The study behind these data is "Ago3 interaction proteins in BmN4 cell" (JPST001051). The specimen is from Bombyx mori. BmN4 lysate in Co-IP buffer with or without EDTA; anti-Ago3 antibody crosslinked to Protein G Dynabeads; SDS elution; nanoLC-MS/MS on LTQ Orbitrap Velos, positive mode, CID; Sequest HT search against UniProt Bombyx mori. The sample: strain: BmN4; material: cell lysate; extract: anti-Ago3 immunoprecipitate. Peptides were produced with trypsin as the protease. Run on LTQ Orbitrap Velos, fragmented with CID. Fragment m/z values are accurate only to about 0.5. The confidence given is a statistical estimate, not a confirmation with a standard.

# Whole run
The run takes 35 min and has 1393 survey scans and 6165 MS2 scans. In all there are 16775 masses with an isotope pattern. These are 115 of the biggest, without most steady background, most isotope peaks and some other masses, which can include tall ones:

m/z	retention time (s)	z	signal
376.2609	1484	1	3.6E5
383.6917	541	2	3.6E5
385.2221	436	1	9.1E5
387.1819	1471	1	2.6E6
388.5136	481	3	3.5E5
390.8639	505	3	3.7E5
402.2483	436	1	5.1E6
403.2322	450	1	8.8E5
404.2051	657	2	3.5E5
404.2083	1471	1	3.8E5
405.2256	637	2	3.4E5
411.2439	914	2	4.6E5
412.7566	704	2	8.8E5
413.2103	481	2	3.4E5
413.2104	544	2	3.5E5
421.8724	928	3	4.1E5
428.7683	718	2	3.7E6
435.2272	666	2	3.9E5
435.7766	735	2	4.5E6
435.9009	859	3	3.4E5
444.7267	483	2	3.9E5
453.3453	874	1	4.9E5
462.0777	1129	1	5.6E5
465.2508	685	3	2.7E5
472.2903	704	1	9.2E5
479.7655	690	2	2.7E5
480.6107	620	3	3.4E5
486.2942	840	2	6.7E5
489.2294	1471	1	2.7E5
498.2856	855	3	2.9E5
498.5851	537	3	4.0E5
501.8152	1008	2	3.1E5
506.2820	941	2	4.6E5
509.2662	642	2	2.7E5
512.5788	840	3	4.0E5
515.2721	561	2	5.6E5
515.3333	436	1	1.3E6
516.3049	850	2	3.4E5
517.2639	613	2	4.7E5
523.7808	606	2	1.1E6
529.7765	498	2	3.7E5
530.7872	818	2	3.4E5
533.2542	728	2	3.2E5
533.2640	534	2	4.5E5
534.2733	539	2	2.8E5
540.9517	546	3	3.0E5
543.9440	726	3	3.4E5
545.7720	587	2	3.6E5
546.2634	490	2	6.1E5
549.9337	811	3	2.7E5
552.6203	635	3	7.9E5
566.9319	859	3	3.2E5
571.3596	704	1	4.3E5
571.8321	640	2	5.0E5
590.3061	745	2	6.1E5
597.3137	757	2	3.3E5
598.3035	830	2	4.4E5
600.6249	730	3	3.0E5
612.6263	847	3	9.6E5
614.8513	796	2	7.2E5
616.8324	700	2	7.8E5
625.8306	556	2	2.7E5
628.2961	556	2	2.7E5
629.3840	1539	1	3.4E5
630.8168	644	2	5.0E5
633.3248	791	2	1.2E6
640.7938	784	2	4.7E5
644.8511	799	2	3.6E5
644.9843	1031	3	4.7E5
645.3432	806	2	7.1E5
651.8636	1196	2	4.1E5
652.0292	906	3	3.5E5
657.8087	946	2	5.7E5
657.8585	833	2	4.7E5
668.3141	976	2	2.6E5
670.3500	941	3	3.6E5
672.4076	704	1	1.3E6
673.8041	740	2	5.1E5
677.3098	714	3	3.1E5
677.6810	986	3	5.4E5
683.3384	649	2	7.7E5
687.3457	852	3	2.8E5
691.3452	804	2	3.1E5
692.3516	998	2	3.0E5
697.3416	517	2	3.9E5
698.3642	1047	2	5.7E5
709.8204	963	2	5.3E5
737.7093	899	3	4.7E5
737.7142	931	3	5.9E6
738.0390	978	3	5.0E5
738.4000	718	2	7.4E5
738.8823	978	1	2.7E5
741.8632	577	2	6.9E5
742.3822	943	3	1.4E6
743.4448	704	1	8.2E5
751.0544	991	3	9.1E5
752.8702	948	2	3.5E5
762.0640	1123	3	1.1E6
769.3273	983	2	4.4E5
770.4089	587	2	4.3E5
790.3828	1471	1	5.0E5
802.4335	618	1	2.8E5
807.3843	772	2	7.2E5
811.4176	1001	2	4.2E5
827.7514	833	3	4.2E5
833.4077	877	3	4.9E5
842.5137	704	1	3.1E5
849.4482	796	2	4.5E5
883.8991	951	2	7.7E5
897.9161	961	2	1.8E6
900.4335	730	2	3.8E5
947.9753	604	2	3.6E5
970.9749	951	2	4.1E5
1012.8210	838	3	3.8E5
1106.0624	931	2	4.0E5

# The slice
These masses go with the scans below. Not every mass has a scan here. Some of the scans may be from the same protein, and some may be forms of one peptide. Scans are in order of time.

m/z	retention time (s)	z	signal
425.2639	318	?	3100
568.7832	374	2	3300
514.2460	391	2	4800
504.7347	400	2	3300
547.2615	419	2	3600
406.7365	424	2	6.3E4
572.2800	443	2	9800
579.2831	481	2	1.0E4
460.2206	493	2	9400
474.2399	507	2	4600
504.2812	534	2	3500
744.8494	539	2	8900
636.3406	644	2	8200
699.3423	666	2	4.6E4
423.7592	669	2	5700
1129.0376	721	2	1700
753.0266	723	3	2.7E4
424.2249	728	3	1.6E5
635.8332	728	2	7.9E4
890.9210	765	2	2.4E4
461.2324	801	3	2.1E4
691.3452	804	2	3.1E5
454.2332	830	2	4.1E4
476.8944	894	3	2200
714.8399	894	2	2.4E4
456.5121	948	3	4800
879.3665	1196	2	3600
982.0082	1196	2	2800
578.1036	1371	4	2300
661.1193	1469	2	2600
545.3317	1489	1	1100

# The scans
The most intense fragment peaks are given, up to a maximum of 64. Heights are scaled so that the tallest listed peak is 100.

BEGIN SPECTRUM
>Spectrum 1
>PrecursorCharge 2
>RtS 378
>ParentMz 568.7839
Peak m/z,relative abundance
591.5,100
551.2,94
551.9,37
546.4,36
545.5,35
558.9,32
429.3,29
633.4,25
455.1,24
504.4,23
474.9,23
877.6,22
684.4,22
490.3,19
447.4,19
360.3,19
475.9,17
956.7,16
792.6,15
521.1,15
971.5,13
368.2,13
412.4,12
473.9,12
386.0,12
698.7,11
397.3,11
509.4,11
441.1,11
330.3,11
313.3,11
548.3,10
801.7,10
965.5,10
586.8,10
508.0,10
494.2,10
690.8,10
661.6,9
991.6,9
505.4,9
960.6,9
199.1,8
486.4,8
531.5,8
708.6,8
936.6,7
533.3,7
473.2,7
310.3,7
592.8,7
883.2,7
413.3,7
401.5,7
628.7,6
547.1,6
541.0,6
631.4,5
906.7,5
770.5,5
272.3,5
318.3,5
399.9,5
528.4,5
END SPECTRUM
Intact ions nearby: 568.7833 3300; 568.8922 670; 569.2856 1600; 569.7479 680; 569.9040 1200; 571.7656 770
Peak assignments:
m/z 504.4: y4
m/z 591.5: y5
m/z 906.7: y8
m/z 318.3: b3
m/z 447.4: b4
m/z 546.4: b5
m/z 633.4: b6
m/z 486.4: y4-H2O
m/z 429.3: b4-H2O
m/z 528.4: b5-H2O
m/z 505.4: y4 M+1
Candidate sequences: {"[Acetyl]-TSSEVSSNRK": "95%"}

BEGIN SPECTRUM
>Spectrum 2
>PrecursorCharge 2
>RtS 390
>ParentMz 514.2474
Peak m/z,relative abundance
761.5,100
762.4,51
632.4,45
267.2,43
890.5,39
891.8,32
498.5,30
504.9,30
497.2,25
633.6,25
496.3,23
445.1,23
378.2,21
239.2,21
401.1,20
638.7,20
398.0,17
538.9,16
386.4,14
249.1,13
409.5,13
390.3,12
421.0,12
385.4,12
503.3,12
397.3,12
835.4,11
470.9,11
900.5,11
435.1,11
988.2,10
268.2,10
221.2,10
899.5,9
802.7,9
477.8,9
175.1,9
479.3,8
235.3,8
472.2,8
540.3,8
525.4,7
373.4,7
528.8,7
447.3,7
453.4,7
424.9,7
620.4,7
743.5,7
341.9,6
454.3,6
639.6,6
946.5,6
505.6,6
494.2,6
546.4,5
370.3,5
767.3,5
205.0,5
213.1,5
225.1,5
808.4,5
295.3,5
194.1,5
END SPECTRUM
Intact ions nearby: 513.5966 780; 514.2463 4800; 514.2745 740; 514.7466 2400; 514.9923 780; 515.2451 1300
Peak assignments:
m/z 175.1: y1
m/z 390.3: y3
m/z 503.3: y4
m/z 632.4: y5
m/z 761.5: y6
m/z 890.5: y7
m/z 267.2: b2
m/z 525.4: b4
m/z 373.4: y3-NH3
m/z 743.5: y6-H2O
m/z 249.1: b2-H2O
m/z 378.2: b3-H2O
m/z 620.4: b5-H2O
m/z 835.4: b7-H2O
m/z 239.2: a2
m/z 633.6: y5 M+1
m/z 762.4: y6 M+1
Candidate sequences: {"HEEELSQR": "99%"}

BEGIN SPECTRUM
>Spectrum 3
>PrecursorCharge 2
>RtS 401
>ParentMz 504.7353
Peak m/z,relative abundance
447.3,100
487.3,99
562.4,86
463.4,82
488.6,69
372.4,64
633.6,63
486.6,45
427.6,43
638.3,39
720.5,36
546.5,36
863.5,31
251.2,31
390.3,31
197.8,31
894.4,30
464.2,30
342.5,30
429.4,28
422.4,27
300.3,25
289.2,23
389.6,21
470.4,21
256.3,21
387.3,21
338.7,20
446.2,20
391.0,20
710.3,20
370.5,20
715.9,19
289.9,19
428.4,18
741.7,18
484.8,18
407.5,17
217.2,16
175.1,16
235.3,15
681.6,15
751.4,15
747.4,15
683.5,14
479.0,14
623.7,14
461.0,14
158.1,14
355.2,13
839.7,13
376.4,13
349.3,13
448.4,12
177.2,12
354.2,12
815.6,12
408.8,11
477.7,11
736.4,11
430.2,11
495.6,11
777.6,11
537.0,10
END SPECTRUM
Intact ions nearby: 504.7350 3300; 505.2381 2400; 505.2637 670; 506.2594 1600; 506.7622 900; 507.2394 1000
Relative to scan 1, this peptide measures about 128.10 Da lighter. The peaks in common include that scan's b4, b5 and b6. Shifted by that mass: scan 1's y4 to 376.4 (y3 here), y5 to 463.4 (y4 here).
Peak assignments:
m/z 175.1: y1
m/z 289.2: y2
m/z 376.4: y3
m/z 463.4: y4
m/z 562.4: y5
m/z 447.3: b4
m/z 546.5: b5
m/z 633.6: b6
m/z 720.5: b7
m/z 300.3: b3-H2O
m/z 429.4: b4-H2O
m/z 430.2: b4-H2O M+1
m/z 448.4: b4 M+1
m/z 464.2: y4 M+1
Candidate sequences: {"[Acetyl]-TSSEVSSNR": "98%"}

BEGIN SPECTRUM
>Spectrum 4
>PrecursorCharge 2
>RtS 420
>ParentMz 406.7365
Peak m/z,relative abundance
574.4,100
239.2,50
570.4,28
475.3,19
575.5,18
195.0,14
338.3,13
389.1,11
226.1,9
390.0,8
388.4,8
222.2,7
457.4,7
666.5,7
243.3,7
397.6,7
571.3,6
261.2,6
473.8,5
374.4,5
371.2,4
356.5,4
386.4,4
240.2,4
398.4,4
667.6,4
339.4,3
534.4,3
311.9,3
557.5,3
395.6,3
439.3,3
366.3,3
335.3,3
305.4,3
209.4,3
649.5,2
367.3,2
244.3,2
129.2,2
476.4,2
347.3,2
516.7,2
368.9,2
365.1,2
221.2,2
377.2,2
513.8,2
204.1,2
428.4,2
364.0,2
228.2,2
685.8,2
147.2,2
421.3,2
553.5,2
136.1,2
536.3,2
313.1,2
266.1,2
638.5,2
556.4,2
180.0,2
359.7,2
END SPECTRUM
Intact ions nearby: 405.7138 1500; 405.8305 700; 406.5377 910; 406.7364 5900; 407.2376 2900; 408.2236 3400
Peak assignments:
m/z 147.2: y1
m/z 261.2: y2
m/z 374.4: y3
m/z 475.3: y4
m/z 574.4: y5
m/z 239.2: b2
m/z 338.3: b3
m/z 439.3: b4
m/z 666.5: b6
m/z 129.2: y1-H2O
m/z 243.3: y2-H2O
m/z 457.4: y4-H2O
m/z 221.2: b2-H2O
m/z 534.4: b5-H2O
m/z 476.4: y4 M+1
m/z 575.5: y5 M+1
m/z 667.6: b6 M+1
Candidate sequences: {"THVTLNK": "99%"}

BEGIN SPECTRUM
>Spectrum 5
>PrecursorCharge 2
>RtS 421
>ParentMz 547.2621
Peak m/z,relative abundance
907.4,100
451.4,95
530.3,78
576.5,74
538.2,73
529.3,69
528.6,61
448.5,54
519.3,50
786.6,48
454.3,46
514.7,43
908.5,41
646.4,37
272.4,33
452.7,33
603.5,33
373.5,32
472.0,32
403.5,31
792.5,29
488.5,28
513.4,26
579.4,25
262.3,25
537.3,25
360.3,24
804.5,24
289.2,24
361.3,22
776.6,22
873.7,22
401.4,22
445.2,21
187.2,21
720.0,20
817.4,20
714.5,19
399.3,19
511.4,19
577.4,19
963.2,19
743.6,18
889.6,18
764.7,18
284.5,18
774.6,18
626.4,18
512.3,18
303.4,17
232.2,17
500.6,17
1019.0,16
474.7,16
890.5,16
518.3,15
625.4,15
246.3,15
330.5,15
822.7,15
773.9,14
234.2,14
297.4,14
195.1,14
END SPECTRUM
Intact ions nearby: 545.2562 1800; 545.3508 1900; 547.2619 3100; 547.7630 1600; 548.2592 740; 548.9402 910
Peak assignments:
m/z 262.3: y2
m/z 361.3: y3
m/z 448.5: y4
m/z 519.3: y5
m/z 576.5: y6
m/z 792.5: y8
m/z 907.4: y9
m/z 454.3: y9^2+
m/z 187.2: b2
m/z 518.3: b5
m/z 646.4: b7
m/z 399.3: b4-H2O
m/z 804.5: a9
m/z 538.2: precursor-H2O^2+
m/z 577.4: y6 M+1
m/z 908.5: y9 M+1
Candidate sequences: {"SVDDTGASVSR": "99%"}

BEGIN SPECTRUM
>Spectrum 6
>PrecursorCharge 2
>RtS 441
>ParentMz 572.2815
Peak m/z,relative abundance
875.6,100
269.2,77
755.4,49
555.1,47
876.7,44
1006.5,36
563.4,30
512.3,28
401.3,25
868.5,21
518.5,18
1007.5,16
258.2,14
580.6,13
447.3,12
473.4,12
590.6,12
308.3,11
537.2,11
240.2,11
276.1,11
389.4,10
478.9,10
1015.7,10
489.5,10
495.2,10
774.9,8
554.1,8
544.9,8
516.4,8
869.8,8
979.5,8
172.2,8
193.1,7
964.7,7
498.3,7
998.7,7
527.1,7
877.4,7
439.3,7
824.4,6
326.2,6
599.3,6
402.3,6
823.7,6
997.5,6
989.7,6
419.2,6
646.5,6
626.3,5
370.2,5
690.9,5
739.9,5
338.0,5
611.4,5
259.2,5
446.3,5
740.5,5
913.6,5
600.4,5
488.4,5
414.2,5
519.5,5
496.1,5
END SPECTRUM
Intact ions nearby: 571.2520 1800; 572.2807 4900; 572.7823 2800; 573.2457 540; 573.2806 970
Peak assignments:
m/z 276.1: y2
m/z 389.4: y3
m/z 518.5: y4
m/z 646.5: y5
m/z 875.6: y7
m/z 1006.5: y8
m/z 269.2: b2
m/z 370.2: b3
m/z 498.3: b4
m/z 626.3: b5
m/z 755.4: b6
m/z 868.5: b7
m/z 997.5: b8
m/z 258.2: y2-H2O
m/z 979.5: b8-H2O
m/z 563.4: precursor-H2O^2+
m/z 519.5: y4 M+1
m/z 876.7: y7 M+1
m/z 1007.5: y8 M+1
Candidate sequences: {"HMTQQELEK": "99%"}

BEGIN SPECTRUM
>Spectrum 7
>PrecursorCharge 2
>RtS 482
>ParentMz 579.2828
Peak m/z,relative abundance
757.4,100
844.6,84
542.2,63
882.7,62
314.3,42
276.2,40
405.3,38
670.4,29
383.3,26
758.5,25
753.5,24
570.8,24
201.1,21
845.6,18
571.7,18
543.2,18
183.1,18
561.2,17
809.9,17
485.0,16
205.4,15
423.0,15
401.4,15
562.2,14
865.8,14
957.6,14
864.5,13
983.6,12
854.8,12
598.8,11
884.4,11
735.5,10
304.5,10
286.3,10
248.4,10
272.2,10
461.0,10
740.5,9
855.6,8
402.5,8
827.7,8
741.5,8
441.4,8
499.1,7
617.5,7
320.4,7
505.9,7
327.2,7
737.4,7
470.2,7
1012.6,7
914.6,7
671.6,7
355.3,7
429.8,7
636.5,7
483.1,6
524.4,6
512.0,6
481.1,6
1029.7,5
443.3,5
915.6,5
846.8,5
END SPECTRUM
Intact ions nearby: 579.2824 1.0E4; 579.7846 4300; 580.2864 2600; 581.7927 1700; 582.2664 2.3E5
Peak assignments:
m/z 276.2: y2
m/z 405.3: y3
m/z 542.2: y4
m/z 670.4: y5
m/z 757.4: y6
m/z 844.6: y7
m/z 423.0: y7^2+
m/z 957.6: y8
m/z 201.1: b2
m/z 314.3: b3
m/z 401.4: b4
m/z 753.5: b7
m/z 882.7: b8
m/z 983.6: b9
m/z 524.4: y4-H2O
m/z 740.5: y6-NH3
m/z 183.1: b2-H2O
m/z 383.3: b4-H2O
m/z 735.5: b7-H2O
m/z 864.5: b8-H2O
m/z 286.3: a3
m/z 543.2: y4 M+1
m/z 758.5: y6 M+1
m/z 845.6: y7 M+1
Candidate sequences: {"[Acetyl]-SALSSQHETR": "99%"}

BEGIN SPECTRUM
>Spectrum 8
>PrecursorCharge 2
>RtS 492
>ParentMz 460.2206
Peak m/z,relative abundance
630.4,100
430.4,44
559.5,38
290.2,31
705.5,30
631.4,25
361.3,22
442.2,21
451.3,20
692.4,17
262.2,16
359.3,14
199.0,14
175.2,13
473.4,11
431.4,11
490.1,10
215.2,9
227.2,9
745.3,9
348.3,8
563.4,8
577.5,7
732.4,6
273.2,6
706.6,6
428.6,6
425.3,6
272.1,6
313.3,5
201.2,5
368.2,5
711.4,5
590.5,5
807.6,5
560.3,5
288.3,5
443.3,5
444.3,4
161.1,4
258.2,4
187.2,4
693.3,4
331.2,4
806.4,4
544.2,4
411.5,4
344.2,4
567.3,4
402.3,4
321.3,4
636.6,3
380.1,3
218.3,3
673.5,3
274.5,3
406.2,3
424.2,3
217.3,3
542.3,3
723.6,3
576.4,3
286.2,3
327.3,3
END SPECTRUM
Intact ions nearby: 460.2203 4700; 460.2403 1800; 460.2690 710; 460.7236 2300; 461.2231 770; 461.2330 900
Peak assignments:
m/z 175.2: y1
m/z 288.3: y2
m/z 359.3: y3
m/z 430.4: y4
m/z 559.5: y5
m/z 630.4: y6
m/z 290.2: b2
m/z 361.3: b3
m/z 490.1: b4
m/z 745.3: b7
m/z 542.3: y5-NH3
m/z 272.1: b2-H2O
m/z 262.2: a2
m/z 451.3: precursor-H2O^2+
m/z 431.4: y4 M+1
m/z 560.3: y5 M+1
m/z 631.4: y6 M+1
Candidate sequences: {"C[Carbamidomethyl]EAEAAIR": "99%"}

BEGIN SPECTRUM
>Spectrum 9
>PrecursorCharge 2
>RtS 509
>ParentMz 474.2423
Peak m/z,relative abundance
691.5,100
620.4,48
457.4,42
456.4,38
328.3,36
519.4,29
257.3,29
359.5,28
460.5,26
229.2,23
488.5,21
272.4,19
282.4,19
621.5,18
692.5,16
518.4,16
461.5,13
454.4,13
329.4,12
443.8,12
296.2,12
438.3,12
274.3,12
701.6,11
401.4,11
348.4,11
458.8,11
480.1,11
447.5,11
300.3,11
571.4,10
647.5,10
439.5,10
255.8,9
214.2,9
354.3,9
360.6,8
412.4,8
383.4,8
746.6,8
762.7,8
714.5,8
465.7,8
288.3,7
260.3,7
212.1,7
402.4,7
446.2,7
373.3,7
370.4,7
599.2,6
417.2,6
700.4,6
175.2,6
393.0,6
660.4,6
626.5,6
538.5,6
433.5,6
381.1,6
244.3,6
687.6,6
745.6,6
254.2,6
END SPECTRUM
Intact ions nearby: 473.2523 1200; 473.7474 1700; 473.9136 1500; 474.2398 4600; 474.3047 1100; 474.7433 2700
Peak assignments:
m/z 175.2: y1
m/z 288.3: y2
m/z 359.5: y3
m/z 460.5: y4
m/z 620.4: y5
m/z 691.5: y6
m/z 762.7: y7
m/z 257.3: b4
m/z 328.3: b5
m/z 488.5: b6
m/z 660.4: b8
m/z 571.4: b7-H2O
m/z 229.2: a4
m/z 360.6: y3 M+1
m/z 621.5: y5 M+1
m/z 692.5: y6 M+1
Candidate sequences: {"GGAAAC[Carbamidomethyl]TALR": "99%"}

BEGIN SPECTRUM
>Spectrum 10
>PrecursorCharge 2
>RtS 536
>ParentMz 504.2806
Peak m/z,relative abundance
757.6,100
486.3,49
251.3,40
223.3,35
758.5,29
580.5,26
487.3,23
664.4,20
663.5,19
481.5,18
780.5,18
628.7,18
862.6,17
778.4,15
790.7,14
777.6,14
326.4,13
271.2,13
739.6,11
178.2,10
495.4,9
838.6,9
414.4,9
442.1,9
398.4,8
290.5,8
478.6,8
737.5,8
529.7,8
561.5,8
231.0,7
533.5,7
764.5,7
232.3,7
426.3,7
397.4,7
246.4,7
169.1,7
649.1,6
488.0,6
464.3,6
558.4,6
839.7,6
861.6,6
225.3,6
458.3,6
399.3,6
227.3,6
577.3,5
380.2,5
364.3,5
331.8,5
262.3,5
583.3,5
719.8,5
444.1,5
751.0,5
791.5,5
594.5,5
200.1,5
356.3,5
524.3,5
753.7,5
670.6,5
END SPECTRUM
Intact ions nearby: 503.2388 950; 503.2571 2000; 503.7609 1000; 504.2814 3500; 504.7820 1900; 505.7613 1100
Peak assignments:
m/z 628.7: y6
m/z 757.6: y7
m/z 251.3: b2
m/z 580.5: b5
m/z 790.7: b7
m/z 861.6: b8
m/z 739.6: y7-H2O
m/z 223.3: a2
m/z 481.5: a4 or y5-H2O
m/z 495.4: precursor-H2O^2+
m/z 758.5: y7 M+1
m/z 791.5: b7 M+1
Candidate sequences: {"HIEEAPLAK": "35%"}

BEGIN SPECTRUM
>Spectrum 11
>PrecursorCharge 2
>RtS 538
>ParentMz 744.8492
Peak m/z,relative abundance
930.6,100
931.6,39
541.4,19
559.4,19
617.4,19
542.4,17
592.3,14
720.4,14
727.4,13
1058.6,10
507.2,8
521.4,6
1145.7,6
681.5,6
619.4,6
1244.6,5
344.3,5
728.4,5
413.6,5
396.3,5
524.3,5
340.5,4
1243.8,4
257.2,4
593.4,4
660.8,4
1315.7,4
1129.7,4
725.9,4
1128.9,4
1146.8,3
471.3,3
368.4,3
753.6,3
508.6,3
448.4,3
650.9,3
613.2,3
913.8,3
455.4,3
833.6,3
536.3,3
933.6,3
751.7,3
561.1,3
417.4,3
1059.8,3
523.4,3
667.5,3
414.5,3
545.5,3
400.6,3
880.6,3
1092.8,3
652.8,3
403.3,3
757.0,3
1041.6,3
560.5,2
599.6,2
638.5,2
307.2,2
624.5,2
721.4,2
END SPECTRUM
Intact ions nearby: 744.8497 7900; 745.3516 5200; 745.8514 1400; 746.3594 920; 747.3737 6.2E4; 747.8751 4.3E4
Peak assignments:
m/z 521.4: y4
m/z 592.3: y5
m/z 720.4: y7
m/z 833.6: y8
m/z 417.4: y8^2+
m/z 930.6: y9
m/z 1058.6: y10
m/z 1145.7: y11
m/z 559.4: b6
m/z 1243.8: b13
m/z 1041.6: y10-NH3
m/z 541.4: b6-H2O
m/z 638.5: b7-H2O
m/z 880.6: b10-NH3
m/z 403.3: a5
m/z 560.5: b6 M+1
m/z 593.4: y5 M+1
m/z 721.4: y7 M+1
m/z 931.6: y9 M+1
m/z 1059.8: y10 M+1
m/z 1146.8: y11 M+1
Candidate sequences: {"SGAQSQPLGAAC[Carbamidomethyl]DAR": "99%"}

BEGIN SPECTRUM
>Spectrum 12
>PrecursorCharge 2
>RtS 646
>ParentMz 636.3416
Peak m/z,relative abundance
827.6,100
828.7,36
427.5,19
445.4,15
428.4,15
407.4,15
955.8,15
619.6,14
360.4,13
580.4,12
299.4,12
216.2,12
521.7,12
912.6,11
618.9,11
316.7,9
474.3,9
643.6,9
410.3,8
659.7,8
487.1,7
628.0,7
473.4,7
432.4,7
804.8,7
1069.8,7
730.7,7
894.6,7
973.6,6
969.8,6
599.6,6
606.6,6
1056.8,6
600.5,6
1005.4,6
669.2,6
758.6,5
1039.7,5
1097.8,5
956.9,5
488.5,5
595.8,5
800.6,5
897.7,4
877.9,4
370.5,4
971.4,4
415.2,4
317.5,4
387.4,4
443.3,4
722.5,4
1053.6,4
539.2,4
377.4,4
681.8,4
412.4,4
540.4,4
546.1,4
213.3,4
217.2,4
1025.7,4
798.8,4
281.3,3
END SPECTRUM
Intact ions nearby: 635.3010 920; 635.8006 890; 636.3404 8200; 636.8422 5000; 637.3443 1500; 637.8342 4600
Peak assignments:
m/z 360.4: y3
m/z 473.4: y4
m/z 827.6: y8
m/z 955.8: y9
m/z 1056.8: y10
m/z 216.2: b2
m/z 445.4: b4
m/z 912.6: b9
m/z 1097.8: b11
m/z 1039.7: y10-NH3
m/z 299.4: b3-H2O
m/z 894.6: b9-H2O
m/z 828.7: y8 M+1
m/z 956.9: y9 M+1
Candidate sequences: {"SQTQPGSLIGQR": "99%"}

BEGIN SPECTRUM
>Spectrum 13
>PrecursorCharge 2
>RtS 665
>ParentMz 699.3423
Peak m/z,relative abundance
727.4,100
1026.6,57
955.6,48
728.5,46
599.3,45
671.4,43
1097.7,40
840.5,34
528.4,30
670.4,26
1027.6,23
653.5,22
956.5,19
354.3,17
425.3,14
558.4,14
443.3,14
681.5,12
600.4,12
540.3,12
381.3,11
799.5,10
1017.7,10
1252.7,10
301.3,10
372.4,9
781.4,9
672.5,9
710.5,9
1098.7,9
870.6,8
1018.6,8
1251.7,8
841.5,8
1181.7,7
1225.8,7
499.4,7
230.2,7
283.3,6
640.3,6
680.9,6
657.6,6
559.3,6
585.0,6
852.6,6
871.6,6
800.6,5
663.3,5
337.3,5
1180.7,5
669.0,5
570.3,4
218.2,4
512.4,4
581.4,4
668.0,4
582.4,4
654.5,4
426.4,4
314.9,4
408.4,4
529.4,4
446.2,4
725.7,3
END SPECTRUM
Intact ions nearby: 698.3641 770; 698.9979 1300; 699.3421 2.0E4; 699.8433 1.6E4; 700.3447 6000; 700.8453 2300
Peak assignments:
m/z 218.2: y2
m/z 381.3: y3
m/z 528.4: y4
m/z 599.3: y5
m/z 670.4: y6
m/z 727.4: y7
m/z 840.5: y8
m/z 955.6: y9
m/z 1026.6: y10
m/z 1097.7: y11
m/z 585.0: y12^2+
m/z 1225.8: y13
m/z 230.2: b3
m/z 301.3: b4
m/z 372.4: b5
m/z 443.3: b6
m/z 558.4: b7
m/z 671.4: b8
m/z 799.5: b10
m/z 870.6: b11
m/z 1017.7: b12
m/z 1180.7: b13
m/z 1251.7: b14
m/z 581.4: y5-H2O
m/z 283.3: b4-H2O
m/z 354.3: b5-H2O
m/z 425.3: b6-H2O
m/z 653.5: b8-H2O
m/z 710.5: b9-H2O
m/z 781.4: b10-H2O
m/z 852.6: b11-H2O
m/z 540.3: b7-H2O or y11-H2O^2+
m/z 426.4: b6-H2O M+1
m/z 529.4: y4 M+1
m/z 559.3: b7 M+1
m/z 600.4: y5 M+1
m/z 654.5: b8-H2O M+1
m/z 672.5: b8 M+1
m/z 800.6: b10 M+1
m/z 841.5: y8 M+1
m/z 871.6: b11 M+1
m/z 956.5: y9 M+1
m/z 1018.6: b12 M+1
m/z 1027.6: y10 M+1
m/z 1098.7: y11 M+1
Candidate sequences: {"TAGAAADLGAAM[Oxidation]YAK": "99%"}

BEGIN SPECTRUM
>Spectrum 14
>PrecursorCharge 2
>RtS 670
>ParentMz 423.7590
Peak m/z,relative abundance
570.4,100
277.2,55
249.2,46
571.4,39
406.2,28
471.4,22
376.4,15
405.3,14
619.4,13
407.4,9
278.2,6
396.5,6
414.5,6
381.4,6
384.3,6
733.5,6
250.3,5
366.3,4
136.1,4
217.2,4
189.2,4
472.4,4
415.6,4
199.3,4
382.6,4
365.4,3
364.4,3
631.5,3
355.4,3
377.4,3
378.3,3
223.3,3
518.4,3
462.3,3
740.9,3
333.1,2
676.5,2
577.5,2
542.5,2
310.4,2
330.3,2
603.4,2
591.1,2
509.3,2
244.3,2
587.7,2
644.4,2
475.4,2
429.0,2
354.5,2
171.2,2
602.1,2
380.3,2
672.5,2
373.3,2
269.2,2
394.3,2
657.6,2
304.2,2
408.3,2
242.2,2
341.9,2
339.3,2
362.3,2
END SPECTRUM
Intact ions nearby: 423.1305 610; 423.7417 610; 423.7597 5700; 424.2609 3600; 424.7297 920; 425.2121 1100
Peak assignments:
m/z 244.3: y2
m/z 471.4: y4
m/z 570.4: y5
m/z 733.5: y6
m/z 277.2: b2
m/z 376.4: b3
m/z 603.4: b5
m/z 249.2: a2
m/z 136.1: imm. Y
m/z 377.4: b3 M+1
m/z 472.4: y4 M+1
m/z 571.4: y5 M+1
Candidate sequences: {"LYVVQPK": "95%"}

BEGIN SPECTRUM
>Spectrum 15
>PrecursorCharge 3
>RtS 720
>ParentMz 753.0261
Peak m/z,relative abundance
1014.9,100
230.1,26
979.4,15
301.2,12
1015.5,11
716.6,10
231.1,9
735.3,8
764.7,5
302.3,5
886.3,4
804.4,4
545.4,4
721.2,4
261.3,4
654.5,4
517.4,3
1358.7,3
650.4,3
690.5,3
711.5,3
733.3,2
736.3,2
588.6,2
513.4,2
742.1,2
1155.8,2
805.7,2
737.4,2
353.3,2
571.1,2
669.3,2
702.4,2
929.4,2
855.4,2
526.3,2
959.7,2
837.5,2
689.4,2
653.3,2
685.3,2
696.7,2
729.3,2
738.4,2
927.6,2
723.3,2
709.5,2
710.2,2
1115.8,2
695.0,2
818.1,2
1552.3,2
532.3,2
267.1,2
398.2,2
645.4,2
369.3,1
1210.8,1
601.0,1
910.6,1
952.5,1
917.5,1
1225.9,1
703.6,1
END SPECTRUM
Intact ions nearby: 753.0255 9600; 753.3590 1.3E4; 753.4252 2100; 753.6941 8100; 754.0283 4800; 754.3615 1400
Peak assignments:
m/z 230.1: y2
m/z 301.2: y3
m/z 650.4: y5
m/z 716.6: b8
m/z 804.4: b16^2+
m/z 886.3: b17^2+
m/z 979.4: b18^2+
m/z 1014.9: b19^2+
Candidate sequences: {"SSSSKPAASKPNYSQSYWAPN": "99%"}

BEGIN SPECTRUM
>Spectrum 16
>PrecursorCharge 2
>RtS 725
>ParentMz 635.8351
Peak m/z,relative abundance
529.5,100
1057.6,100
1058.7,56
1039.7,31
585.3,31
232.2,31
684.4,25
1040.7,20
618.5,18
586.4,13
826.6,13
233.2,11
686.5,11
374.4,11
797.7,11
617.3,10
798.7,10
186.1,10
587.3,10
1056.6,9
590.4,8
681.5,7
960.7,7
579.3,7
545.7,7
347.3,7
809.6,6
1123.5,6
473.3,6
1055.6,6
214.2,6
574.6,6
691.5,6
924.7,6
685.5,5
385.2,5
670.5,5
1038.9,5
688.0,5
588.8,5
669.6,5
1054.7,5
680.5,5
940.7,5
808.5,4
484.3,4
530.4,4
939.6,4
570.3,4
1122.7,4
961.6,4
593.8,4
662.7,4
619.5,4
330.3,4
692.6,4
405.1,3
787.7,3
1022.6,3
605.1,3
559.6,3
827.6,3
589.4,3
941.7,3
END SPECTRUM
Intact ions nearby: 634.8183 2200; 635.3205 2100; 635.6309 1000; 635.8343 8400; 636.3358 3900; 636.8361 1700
Peak assignments:
m/z 232.2: y2
m/z 347.3: y3
m/z 484.3: y4
m/z 585.3: y5
m/z 684.4: y6
m/z 797.7: y7
m/z 960.7: y8
m/z 1057.6: y9
m/z 529.5: y9^2+
m/z 686.5: b6
m/z 787.7: b7
m/z 924.7: b8
m/z 1039.7: b9
m/z 330.3: y3-NH3
m/z 570.3: b5-NH3
m/z 669.6: b6-NH3
m/z 1022.6: b9-NH3
m/z 186.1: a2
m/z 586.4: y5 M+1
m/z 685.5: y6 M+1
m/z 961.6: y8 M+1
m/z 1040.7: b9 M+1
m/z 1058.7: y9 M+1
Candidate sequences: {"NVPYLVTHDGR": "99%"}

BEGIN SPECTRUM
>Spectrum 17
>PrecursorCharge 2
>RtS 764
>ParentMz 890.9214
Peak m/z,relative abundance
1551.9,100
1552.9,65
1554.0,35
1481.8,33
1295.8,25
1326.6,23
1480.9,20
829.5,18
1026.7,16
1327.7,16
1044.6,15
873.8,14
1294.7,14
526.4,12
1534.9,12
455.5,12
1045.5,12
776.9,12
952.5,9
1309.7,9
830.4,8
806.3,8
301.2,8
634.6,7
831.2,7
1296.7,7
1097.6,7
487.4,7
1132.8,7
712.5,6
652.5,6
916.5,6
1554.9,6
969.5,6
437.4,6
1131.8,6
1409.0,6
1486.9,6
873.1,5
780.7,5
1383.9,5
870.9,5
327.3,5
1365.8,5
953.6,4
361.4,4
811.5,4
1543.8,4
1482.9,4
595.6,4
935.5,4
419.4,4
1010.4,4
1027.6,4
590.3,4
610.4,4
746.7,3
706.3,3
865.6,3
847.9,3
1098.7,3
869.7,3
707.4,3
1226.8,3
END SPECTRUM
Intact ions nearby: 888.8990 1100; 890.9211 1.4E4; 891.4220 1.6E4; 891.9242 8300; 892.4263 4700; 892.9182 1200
Peak assignments:
m/z 301.2: y3
m/z 487.4: y4
m/z 865.6: y7
m/z 952.5: y8
m/z 1326.6: y11
m/z 327.3: b4
m/z 455.5: b5
m/z 829.5: b8
m/z 916.5: b9
m/z 1044.6: b10
m/z 1294.7: b12
m/z 1480.9: b13
m/z 1551.9: b14
m/z 935.5: y8-NH3
m/z 1097.6: y9-H2O
m/z 1309.7: y11-NH3
m/z 437.4: b5-H2O
m/z 811.5: b8-H2O
m/z 1026.7: b10-H2O
m/z 1534.9: b14-NH3
m/z 830.4: b8 M+1
m/z 953.6: y8 M+1
m/z 1045.5: b10 M+1
m/z 1098.7: y9-H2O M+1
m/z 1327.7: y11 M+1
m/z 1552.9: b14 M+1
Candidate sequences: {"PAASKPNYSQSYWAPN": "99%"}

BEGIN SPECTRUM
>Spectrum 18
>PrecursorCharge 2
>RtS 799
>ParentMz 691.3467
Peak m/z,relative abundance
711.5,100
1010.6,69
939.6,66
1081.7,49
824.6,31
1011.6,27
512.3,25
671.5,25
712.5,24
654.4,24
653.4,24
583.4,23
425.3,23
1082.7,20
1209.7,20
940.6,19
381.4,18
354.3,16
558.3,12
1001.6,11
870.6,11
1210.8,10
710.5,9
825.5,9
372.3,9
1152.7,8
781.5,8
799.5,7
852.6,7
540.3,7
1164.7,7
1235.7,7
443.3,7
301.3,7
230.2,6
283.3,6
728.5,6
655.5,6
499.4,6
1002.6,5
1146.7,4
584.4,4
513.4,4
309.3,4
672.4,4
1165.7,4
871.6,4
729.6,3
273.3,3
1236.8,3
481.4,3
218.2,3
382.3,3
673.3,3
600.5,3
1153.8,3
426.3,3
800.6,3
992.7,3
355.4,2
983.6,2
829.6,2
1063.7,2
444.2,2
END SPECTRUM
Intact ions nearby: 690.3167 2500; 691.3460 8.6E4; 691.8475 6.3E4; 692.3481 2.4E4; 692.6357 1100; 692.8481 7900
Compared with scan 13, the neutral mass is about 15.99 Da lighter. The peaks in common include scan 13's b5, b6, b7, b8, b10, b11, y2 and y3. Shifted by that mass: that scan's b12 to 1001.6, b13 to 1164.7, b14 to 1235.7, y4 to 512.3, y5 to 583.4.
Peak assignments:
m/z 218.2: y2
m/z 381.4: y3
m/z 512.3: y4
m/z 583.4: y5
m/z 654.4: y6
m/z 711.5: y7
m/z 824.6: y8
m/z 939.6: y9
m/z 1010.6: y10
m/z 1081.7: y11
m/z 1152.7: y12
m/z 1209.7: y13
m/z 230.2: b3
m/z 301.3: b4
m/z 372.3: b5
m/z 443.3: b6
m/z 558.3: b7
m/z 671.5: b8
m/z 728.5: b9
m/z 799.5: b10
m/z 870.6: b11
m/z 1001.6: b12
m/z 1164.7: b13
m/z 1235.7: b14
m/z 992.7: y10-H2O
m/z 1063.7: y11-H2O
m/z 283.3: b4-H2O
m/z 354.3: b5-H2O
m/z 425.3: b6-H2O
m/z 540.3: b7-H2O
m/z 653.4: b8-H2O
m/z 710.5: b9-H2O
m/z 781.5: b10-H2O
m/z 852.6: b11-H2O
m/z 983.6: b12-H2O
m/z 1146.7: b13-H2O
m/z 273.3: a4
m/z 355.4: b5-H2O M+1
m/z 382.3: y3 M+1
m/z 444.2: b6 M+1
m/z 513.4: y4 M+1
m/z 584.4: y5 M+1
m/z 655.5: y6 M+1
m/z 672.4: b8 M+1
m/z 712.5: y7 M+1
m/z 729.6: b9 M+1
m/z 800.6: b10 M+1
m/z 825.5: y8 M+1
m/z 871.6: b11 M+1
m/z 940.6: y9 M+1
m/z 1002.6: b12 M+1
m/z 1011.6: y10 M+1
m/z 1082.7: y11 M+1
m/z 1153.8: y12 M+1
m/z 1165.7: b13 M+1
m/z 1210.8: y13 M+1
m/z 1236.8: b14 M+1
Candidate sequences: {"TAGAAADLGAAMYAK": "99%"}

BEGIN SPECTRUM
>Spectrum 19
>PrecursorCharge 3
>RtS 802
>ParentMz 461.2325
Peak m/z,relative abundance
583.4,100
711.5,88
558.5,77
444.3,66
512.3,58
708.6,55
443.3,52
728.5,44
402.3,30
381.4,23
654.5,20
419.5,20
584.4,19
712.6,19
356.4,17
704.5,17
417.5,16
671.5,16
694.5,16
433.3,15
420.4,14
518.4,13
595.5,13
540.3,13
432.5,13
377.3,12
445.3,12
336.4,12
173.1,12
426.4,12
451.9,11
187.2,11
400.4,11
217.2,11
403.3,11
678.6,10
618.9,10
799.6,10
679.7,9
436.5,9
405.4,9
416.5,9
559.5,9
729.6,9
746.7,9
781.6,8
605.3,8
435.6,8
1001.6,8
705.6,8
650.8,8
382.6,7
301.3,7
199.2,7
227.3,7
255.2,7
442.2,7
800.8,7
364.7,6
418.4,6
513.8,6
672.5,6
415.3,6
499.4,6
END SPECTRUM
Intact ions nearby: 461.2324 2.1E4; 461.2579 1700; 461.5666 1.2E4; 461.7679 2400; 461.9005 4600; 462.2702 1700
The same neutral mass as scan 18, at another charge and at about the same time. Recurring here: that scan's b9, b10, b12, y3, y4, y5, y6 and y7.
Peak assignments:
m/z 381.4: y3
m/z 512.3: y4
m/z 583.4: y5
m/z 654.5: y6
m/z 711.5: y7
m/z 356.4: y7^2+
m/z 173.1: b2
m/z 301.3: b4
m/z 443.3: b6
m/z 558.5: b7
m/z 671.5: b8
m/z 336.4: b8^2+
m/z 728.5: b9
m/z 364.7: b9^2+
m/z 799.6: b10
m/z 400.4: b10^2+
m/z 1001.6: b12
m/z 415.3: a6
m/z 382.6: y3 M+1
m/z 559.5: b7 M+1
m/z 584.4: y5 M+1
m/z 672.5: b8 M+1
m/z 712.6: y7 M+1
m/z 729.6: b9 M+1
Candidate sequences: {"TAGAAADLGAAMYAK": "99%"}

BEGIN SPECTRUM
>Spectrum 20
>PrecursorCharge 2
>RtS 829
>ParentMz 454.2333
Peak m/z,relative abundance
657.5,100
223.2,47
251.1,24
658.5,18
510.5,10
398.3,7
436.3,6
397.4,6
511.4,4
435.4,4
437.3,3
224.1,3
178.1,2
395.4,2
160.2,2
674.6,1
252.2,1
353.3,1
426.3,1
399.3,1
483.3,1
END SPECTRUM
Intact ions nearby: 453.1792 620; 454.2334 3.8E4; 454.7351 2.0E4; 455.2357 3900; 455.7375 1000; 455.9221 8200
Peak assignments:
m/z 397.4: y3
m/z 510.5: y4
m/z 657.5: y5
m/z 251.1: b2
m/z 398.3: b3
m/z 223.2: a2
m/z 399.3: b3 M+1
m/z 658.5: y5 M+1
Candidate sequences: {"YSFLYSK": "98%"}

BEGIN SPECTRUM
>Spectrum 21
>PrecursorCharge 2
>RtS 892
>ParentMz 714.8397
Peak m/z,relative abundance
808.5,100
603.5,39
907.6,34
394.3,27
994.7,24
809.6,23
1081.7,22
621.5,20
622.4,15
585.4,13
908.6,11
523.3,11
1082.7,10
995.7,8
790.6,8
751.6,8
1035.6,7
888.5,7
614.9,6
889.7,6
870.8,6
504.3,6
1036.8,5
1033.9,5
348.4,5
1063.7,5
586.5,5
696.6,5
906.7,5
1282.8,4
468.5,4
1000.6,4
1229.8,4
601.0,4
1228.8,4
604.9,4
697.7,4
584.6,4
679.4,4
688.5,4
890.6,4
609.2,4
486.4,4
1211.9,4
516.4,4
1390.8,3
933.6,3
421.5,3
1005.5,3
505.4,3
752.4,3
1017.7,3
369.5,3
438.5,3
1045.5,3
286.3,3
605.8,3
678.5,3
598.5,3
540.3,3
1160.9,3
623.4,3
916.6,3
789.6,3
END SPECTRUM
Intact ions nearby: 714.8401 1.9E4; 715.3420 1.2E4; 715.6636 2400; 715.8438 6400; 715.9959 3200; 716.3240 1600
Peak assignments:
m/z 394.3: y3
m/z 523.3: y4
m/z 751.6: y6
m/z 808.5: y7
m/z 907.6: y8
m/z 994.7: y9
m/z 1081.7: y10
m/z 1228.8: y11
m/z 614.9: y11^2+
m/z 348.4: b3
m/z 621.5: b6
m/z 678.5: b7
m/z 906.7: b9
m/z 1035.6: b10
m/z 1282.8: b12
m/z 790.6: y7-H2O
m/z 1063.7: y10-H2O
m/z 504.3: b5-H2O
m/z 603.5: b6-H2O
m/z 789.6: b8-H2O
m/z 888.5: b9-H2O
m/z 1017.7: b10-H2O
m/z 752.4: y6 M+1
m/z 809.6: y7 M+1
m/z 908.6: y8 M+1
m/z 995.7: y9 M+1
m/z 1036.8: b10 M+1
m/z 1082.7: y10 M+1
Candidate sequences: {"SLFSSVGEVESC[Carbamidomethyl]K": "99%"}

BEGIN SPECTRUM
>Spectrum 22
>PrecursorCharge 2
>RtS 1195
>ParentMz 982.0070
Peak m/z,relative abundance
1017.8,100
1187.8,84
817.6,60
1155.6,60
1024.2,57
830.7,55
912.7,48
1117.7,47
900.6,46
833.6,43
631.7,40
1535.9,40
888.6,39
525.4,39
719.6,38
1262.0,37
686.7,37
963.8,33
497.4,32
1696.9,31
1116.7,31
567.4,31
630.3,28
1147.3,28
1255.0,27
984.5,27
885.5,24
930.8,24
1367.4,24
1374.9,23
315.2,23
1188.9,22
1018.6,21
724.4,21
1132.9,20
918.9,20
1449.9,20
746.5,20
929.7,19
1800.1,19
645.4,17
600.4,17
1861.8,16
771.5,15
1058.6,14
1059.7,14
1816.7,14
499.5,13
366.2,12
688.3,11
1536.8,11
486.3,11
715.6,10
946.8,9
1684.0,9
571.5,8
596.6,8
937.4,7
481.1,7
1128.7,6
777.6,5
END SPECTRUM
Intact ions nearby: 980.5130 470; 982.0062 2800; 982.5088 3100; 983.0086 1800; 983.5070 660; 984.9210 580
Peak assignments:
m/z 817.6: y7
m/z 888.6: y8
m/z 1017.8: y9
m/z 1116.7: y10
m/z 1187.8: y11
m/z 1535.9: y14
m/z 315.2: b3
m/z 946.8: b9
m/z 1374.9: b13
m/z 571.5: y5-H2O
m/z 497.4: b5-H2O
m/z 929.7: b9-NH3
m/z 1058.6: b10-NH3
m/z 1128.7: b11-H2O
m/z 1800.1: b17-NH3
m/z 1188.9: y11 M+1
m/z 1536.8: y14 M+1
Candidate sequences: {"ISNLSNFAVEADIDDLVK": "99%"}

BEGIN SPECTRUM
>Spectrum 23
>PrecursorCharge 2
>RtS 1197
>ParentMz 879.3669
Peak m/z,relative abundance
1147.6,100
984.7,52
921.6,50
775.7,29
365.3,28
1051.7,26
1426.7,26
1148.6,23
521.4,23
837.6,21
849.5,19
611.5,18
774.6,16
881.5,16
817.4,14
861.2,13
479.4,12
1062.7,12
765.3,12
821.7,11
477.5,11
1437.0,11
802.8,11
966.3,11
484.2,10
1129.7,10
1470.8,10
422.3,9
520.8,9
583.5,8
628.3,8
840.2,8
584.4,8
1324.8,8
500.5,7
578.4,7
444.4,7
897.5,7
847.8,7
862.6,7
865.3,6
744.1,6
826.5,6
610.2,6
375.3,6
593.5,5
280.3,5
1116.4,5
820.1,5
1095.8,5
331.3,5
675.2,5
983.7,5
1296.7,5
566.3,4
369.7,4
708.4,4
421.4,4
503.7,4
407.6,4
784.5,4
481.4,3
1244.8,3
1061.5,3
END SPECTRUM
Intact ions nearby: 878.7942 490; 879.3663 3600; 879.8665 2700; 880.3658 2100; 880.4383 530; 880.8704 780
Peak assignments:
m/z 708.4: y6
m/z 837.6: y7
m/z 984.7: y8
m/z 1147.6: y9
m/z 365.3: b3
m/z 611.5: b5
m/z 774.6: b6
m/z 921.6: b7
m/z 1296.7: b10
m/z 444.4: y4-H2O
m/z 1129.7: y9-H2O
m/z 583.5: a5
m/z 484.2: y8-H2O^2+ or a4
m/z 1148.6: y9 M+1
Candidate sequences: {"GFC[Carbamidomethyl]FVYFEDMEDAK": "99%"}

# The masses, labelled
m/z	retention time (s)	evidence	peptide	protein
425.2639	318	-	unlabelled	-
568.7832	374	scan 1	[Acetyl]-TSSEVSSNRK	RNA helicase (Q0PZE7)
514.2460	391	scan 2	HEEELSQR	RRM domain-containing protein (A0A8R2HR57)
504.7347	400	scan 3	[Acetyl]-TSSEVSSNR	RNA helicase (Q0PZE7)
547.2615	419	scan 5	SVDDTGASVSR	Rho guanine nucleotide exchange factor 11 (A0A8R2R2V6)
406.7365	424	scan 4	THVTLNK	UBA domain-containing protein (A0A8R2R5I2)
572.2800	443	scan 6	HMTQQELEK	RRM domain-containing protein (A0A8R2HQ57)
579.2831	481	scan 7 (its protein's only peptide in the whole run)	[Acetyl]-SALSSQHETR	eIF-4F 25 kDa subunit (A1YVX2) (rests on one peptide)
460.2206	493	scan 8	C[Carbamidomethyl]EAEAAIR	RRM domain-containing protein (A0A8R2HQ57)
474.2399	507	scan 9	GGAAAC[Carbamidomethyl]TALR	Enhancer of mRNA-decapping protein 4 (A0A8R2LU60)
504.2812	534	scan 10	HIEEAPLAK (only a guess)	Rho guanine nucleotide exchange factor 11 (A0A8R2R2V6), if the peptide is right
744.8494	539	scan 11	SGAQSQPLGAAC[Carbamidomethyl]DAR	Enhancer of mRNA-decapping protein 4 (A0A8R2LU60)
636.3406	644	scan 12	SQTQPGSLIGQR	Enhancer of mRNA-decapping protein 4 (A0A8R2LU60)
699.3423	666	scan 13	TAGAAADLGAAM[Oxidation]YAK	UBA domain-containing protein (A0A8R2R5I2)
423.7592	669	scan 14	LYVVQPK	Enhancer of mRNA-decapping protein 4 (A0A8R2LU60)
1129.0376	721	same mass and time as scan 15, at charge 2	SSSSKPAASKPNYSQSYWAPN	UBA domain-containing protein (A0A8R2R5I2)
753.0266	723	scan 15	SSSSKPAASKPNYSQSYWAPN	UBA domain-containing protein (A0A8R2R5I2)
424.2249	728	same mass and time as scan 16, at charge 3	NVPYLVTHDGR	RpS4
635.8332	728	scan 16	NVPYLVTHDGR	RpS4
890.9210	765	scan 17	PAASKPNYSQSYWAPN	UBA domain-containing protein (A0A8R2R5I2)
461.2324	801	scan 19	TAGAAADLGAAMYAK	UBA domain-containing protein (A0A8R2R5I2)
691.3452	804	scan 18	TAGAAADLGAAMYAK	UBA domain-containing protein (A0A8R2R5I2)
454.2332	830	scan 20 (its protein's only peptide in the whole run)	YSFLYSK	Tenascin-like protein (A0A8R2G936) (rests on one peptide)
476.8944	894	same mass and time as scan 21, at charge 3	SLFSSVGEVESC[Carbamidomethyl]K	RRM domain-containing protein (A0A8R2HQ57)
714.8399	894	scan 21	SLFSSVGEVESC[Carbamidomethyl]K	RRM domain-containing protein (A0A8R2HQ57)
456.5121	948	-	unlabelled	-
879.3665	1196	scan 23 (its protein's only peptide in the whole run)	GFC[Carbamidomethyl]FVYFEDMEDAK	RRM domain-containing protein (A0A8R2GCJ4) (rests on one peptide)
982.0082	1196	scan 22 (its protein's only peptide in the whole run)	ISNLSNFAVEADIDDLVK	eIF3-S4 (rests on one peptide)
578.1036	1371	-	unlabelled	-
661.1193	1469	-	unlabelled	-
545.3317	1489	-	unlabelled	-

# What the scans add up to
- Scans 1 and 3: 2 peptides of RNA helicase (692360, Q0PZE7). These scans cover residues 2-11 of its 405 residues.
- Scans 4, 13, 15, 17, 18 and 19: 4 peptides of UBA domain-containing protein (A0A8R2R5I2). These scans cover residues 816-837 and 894-914 of its 914 residues.
- Scans 6, 8 and 21: 3 peptides of RRM domain-containing protein (A0A8R2HQ57). These scans cover residues 46-58, 132-140 and 189-196 of its 358 residues.
- Scans 9, 11, 12 and 14: 4 peptides of Enhancer of mRNA-decapping protein 4 (A0A8R2LU60). These scans cover residues 466-472, 520-531, 677-691 and 880-889 of its 1094 residues.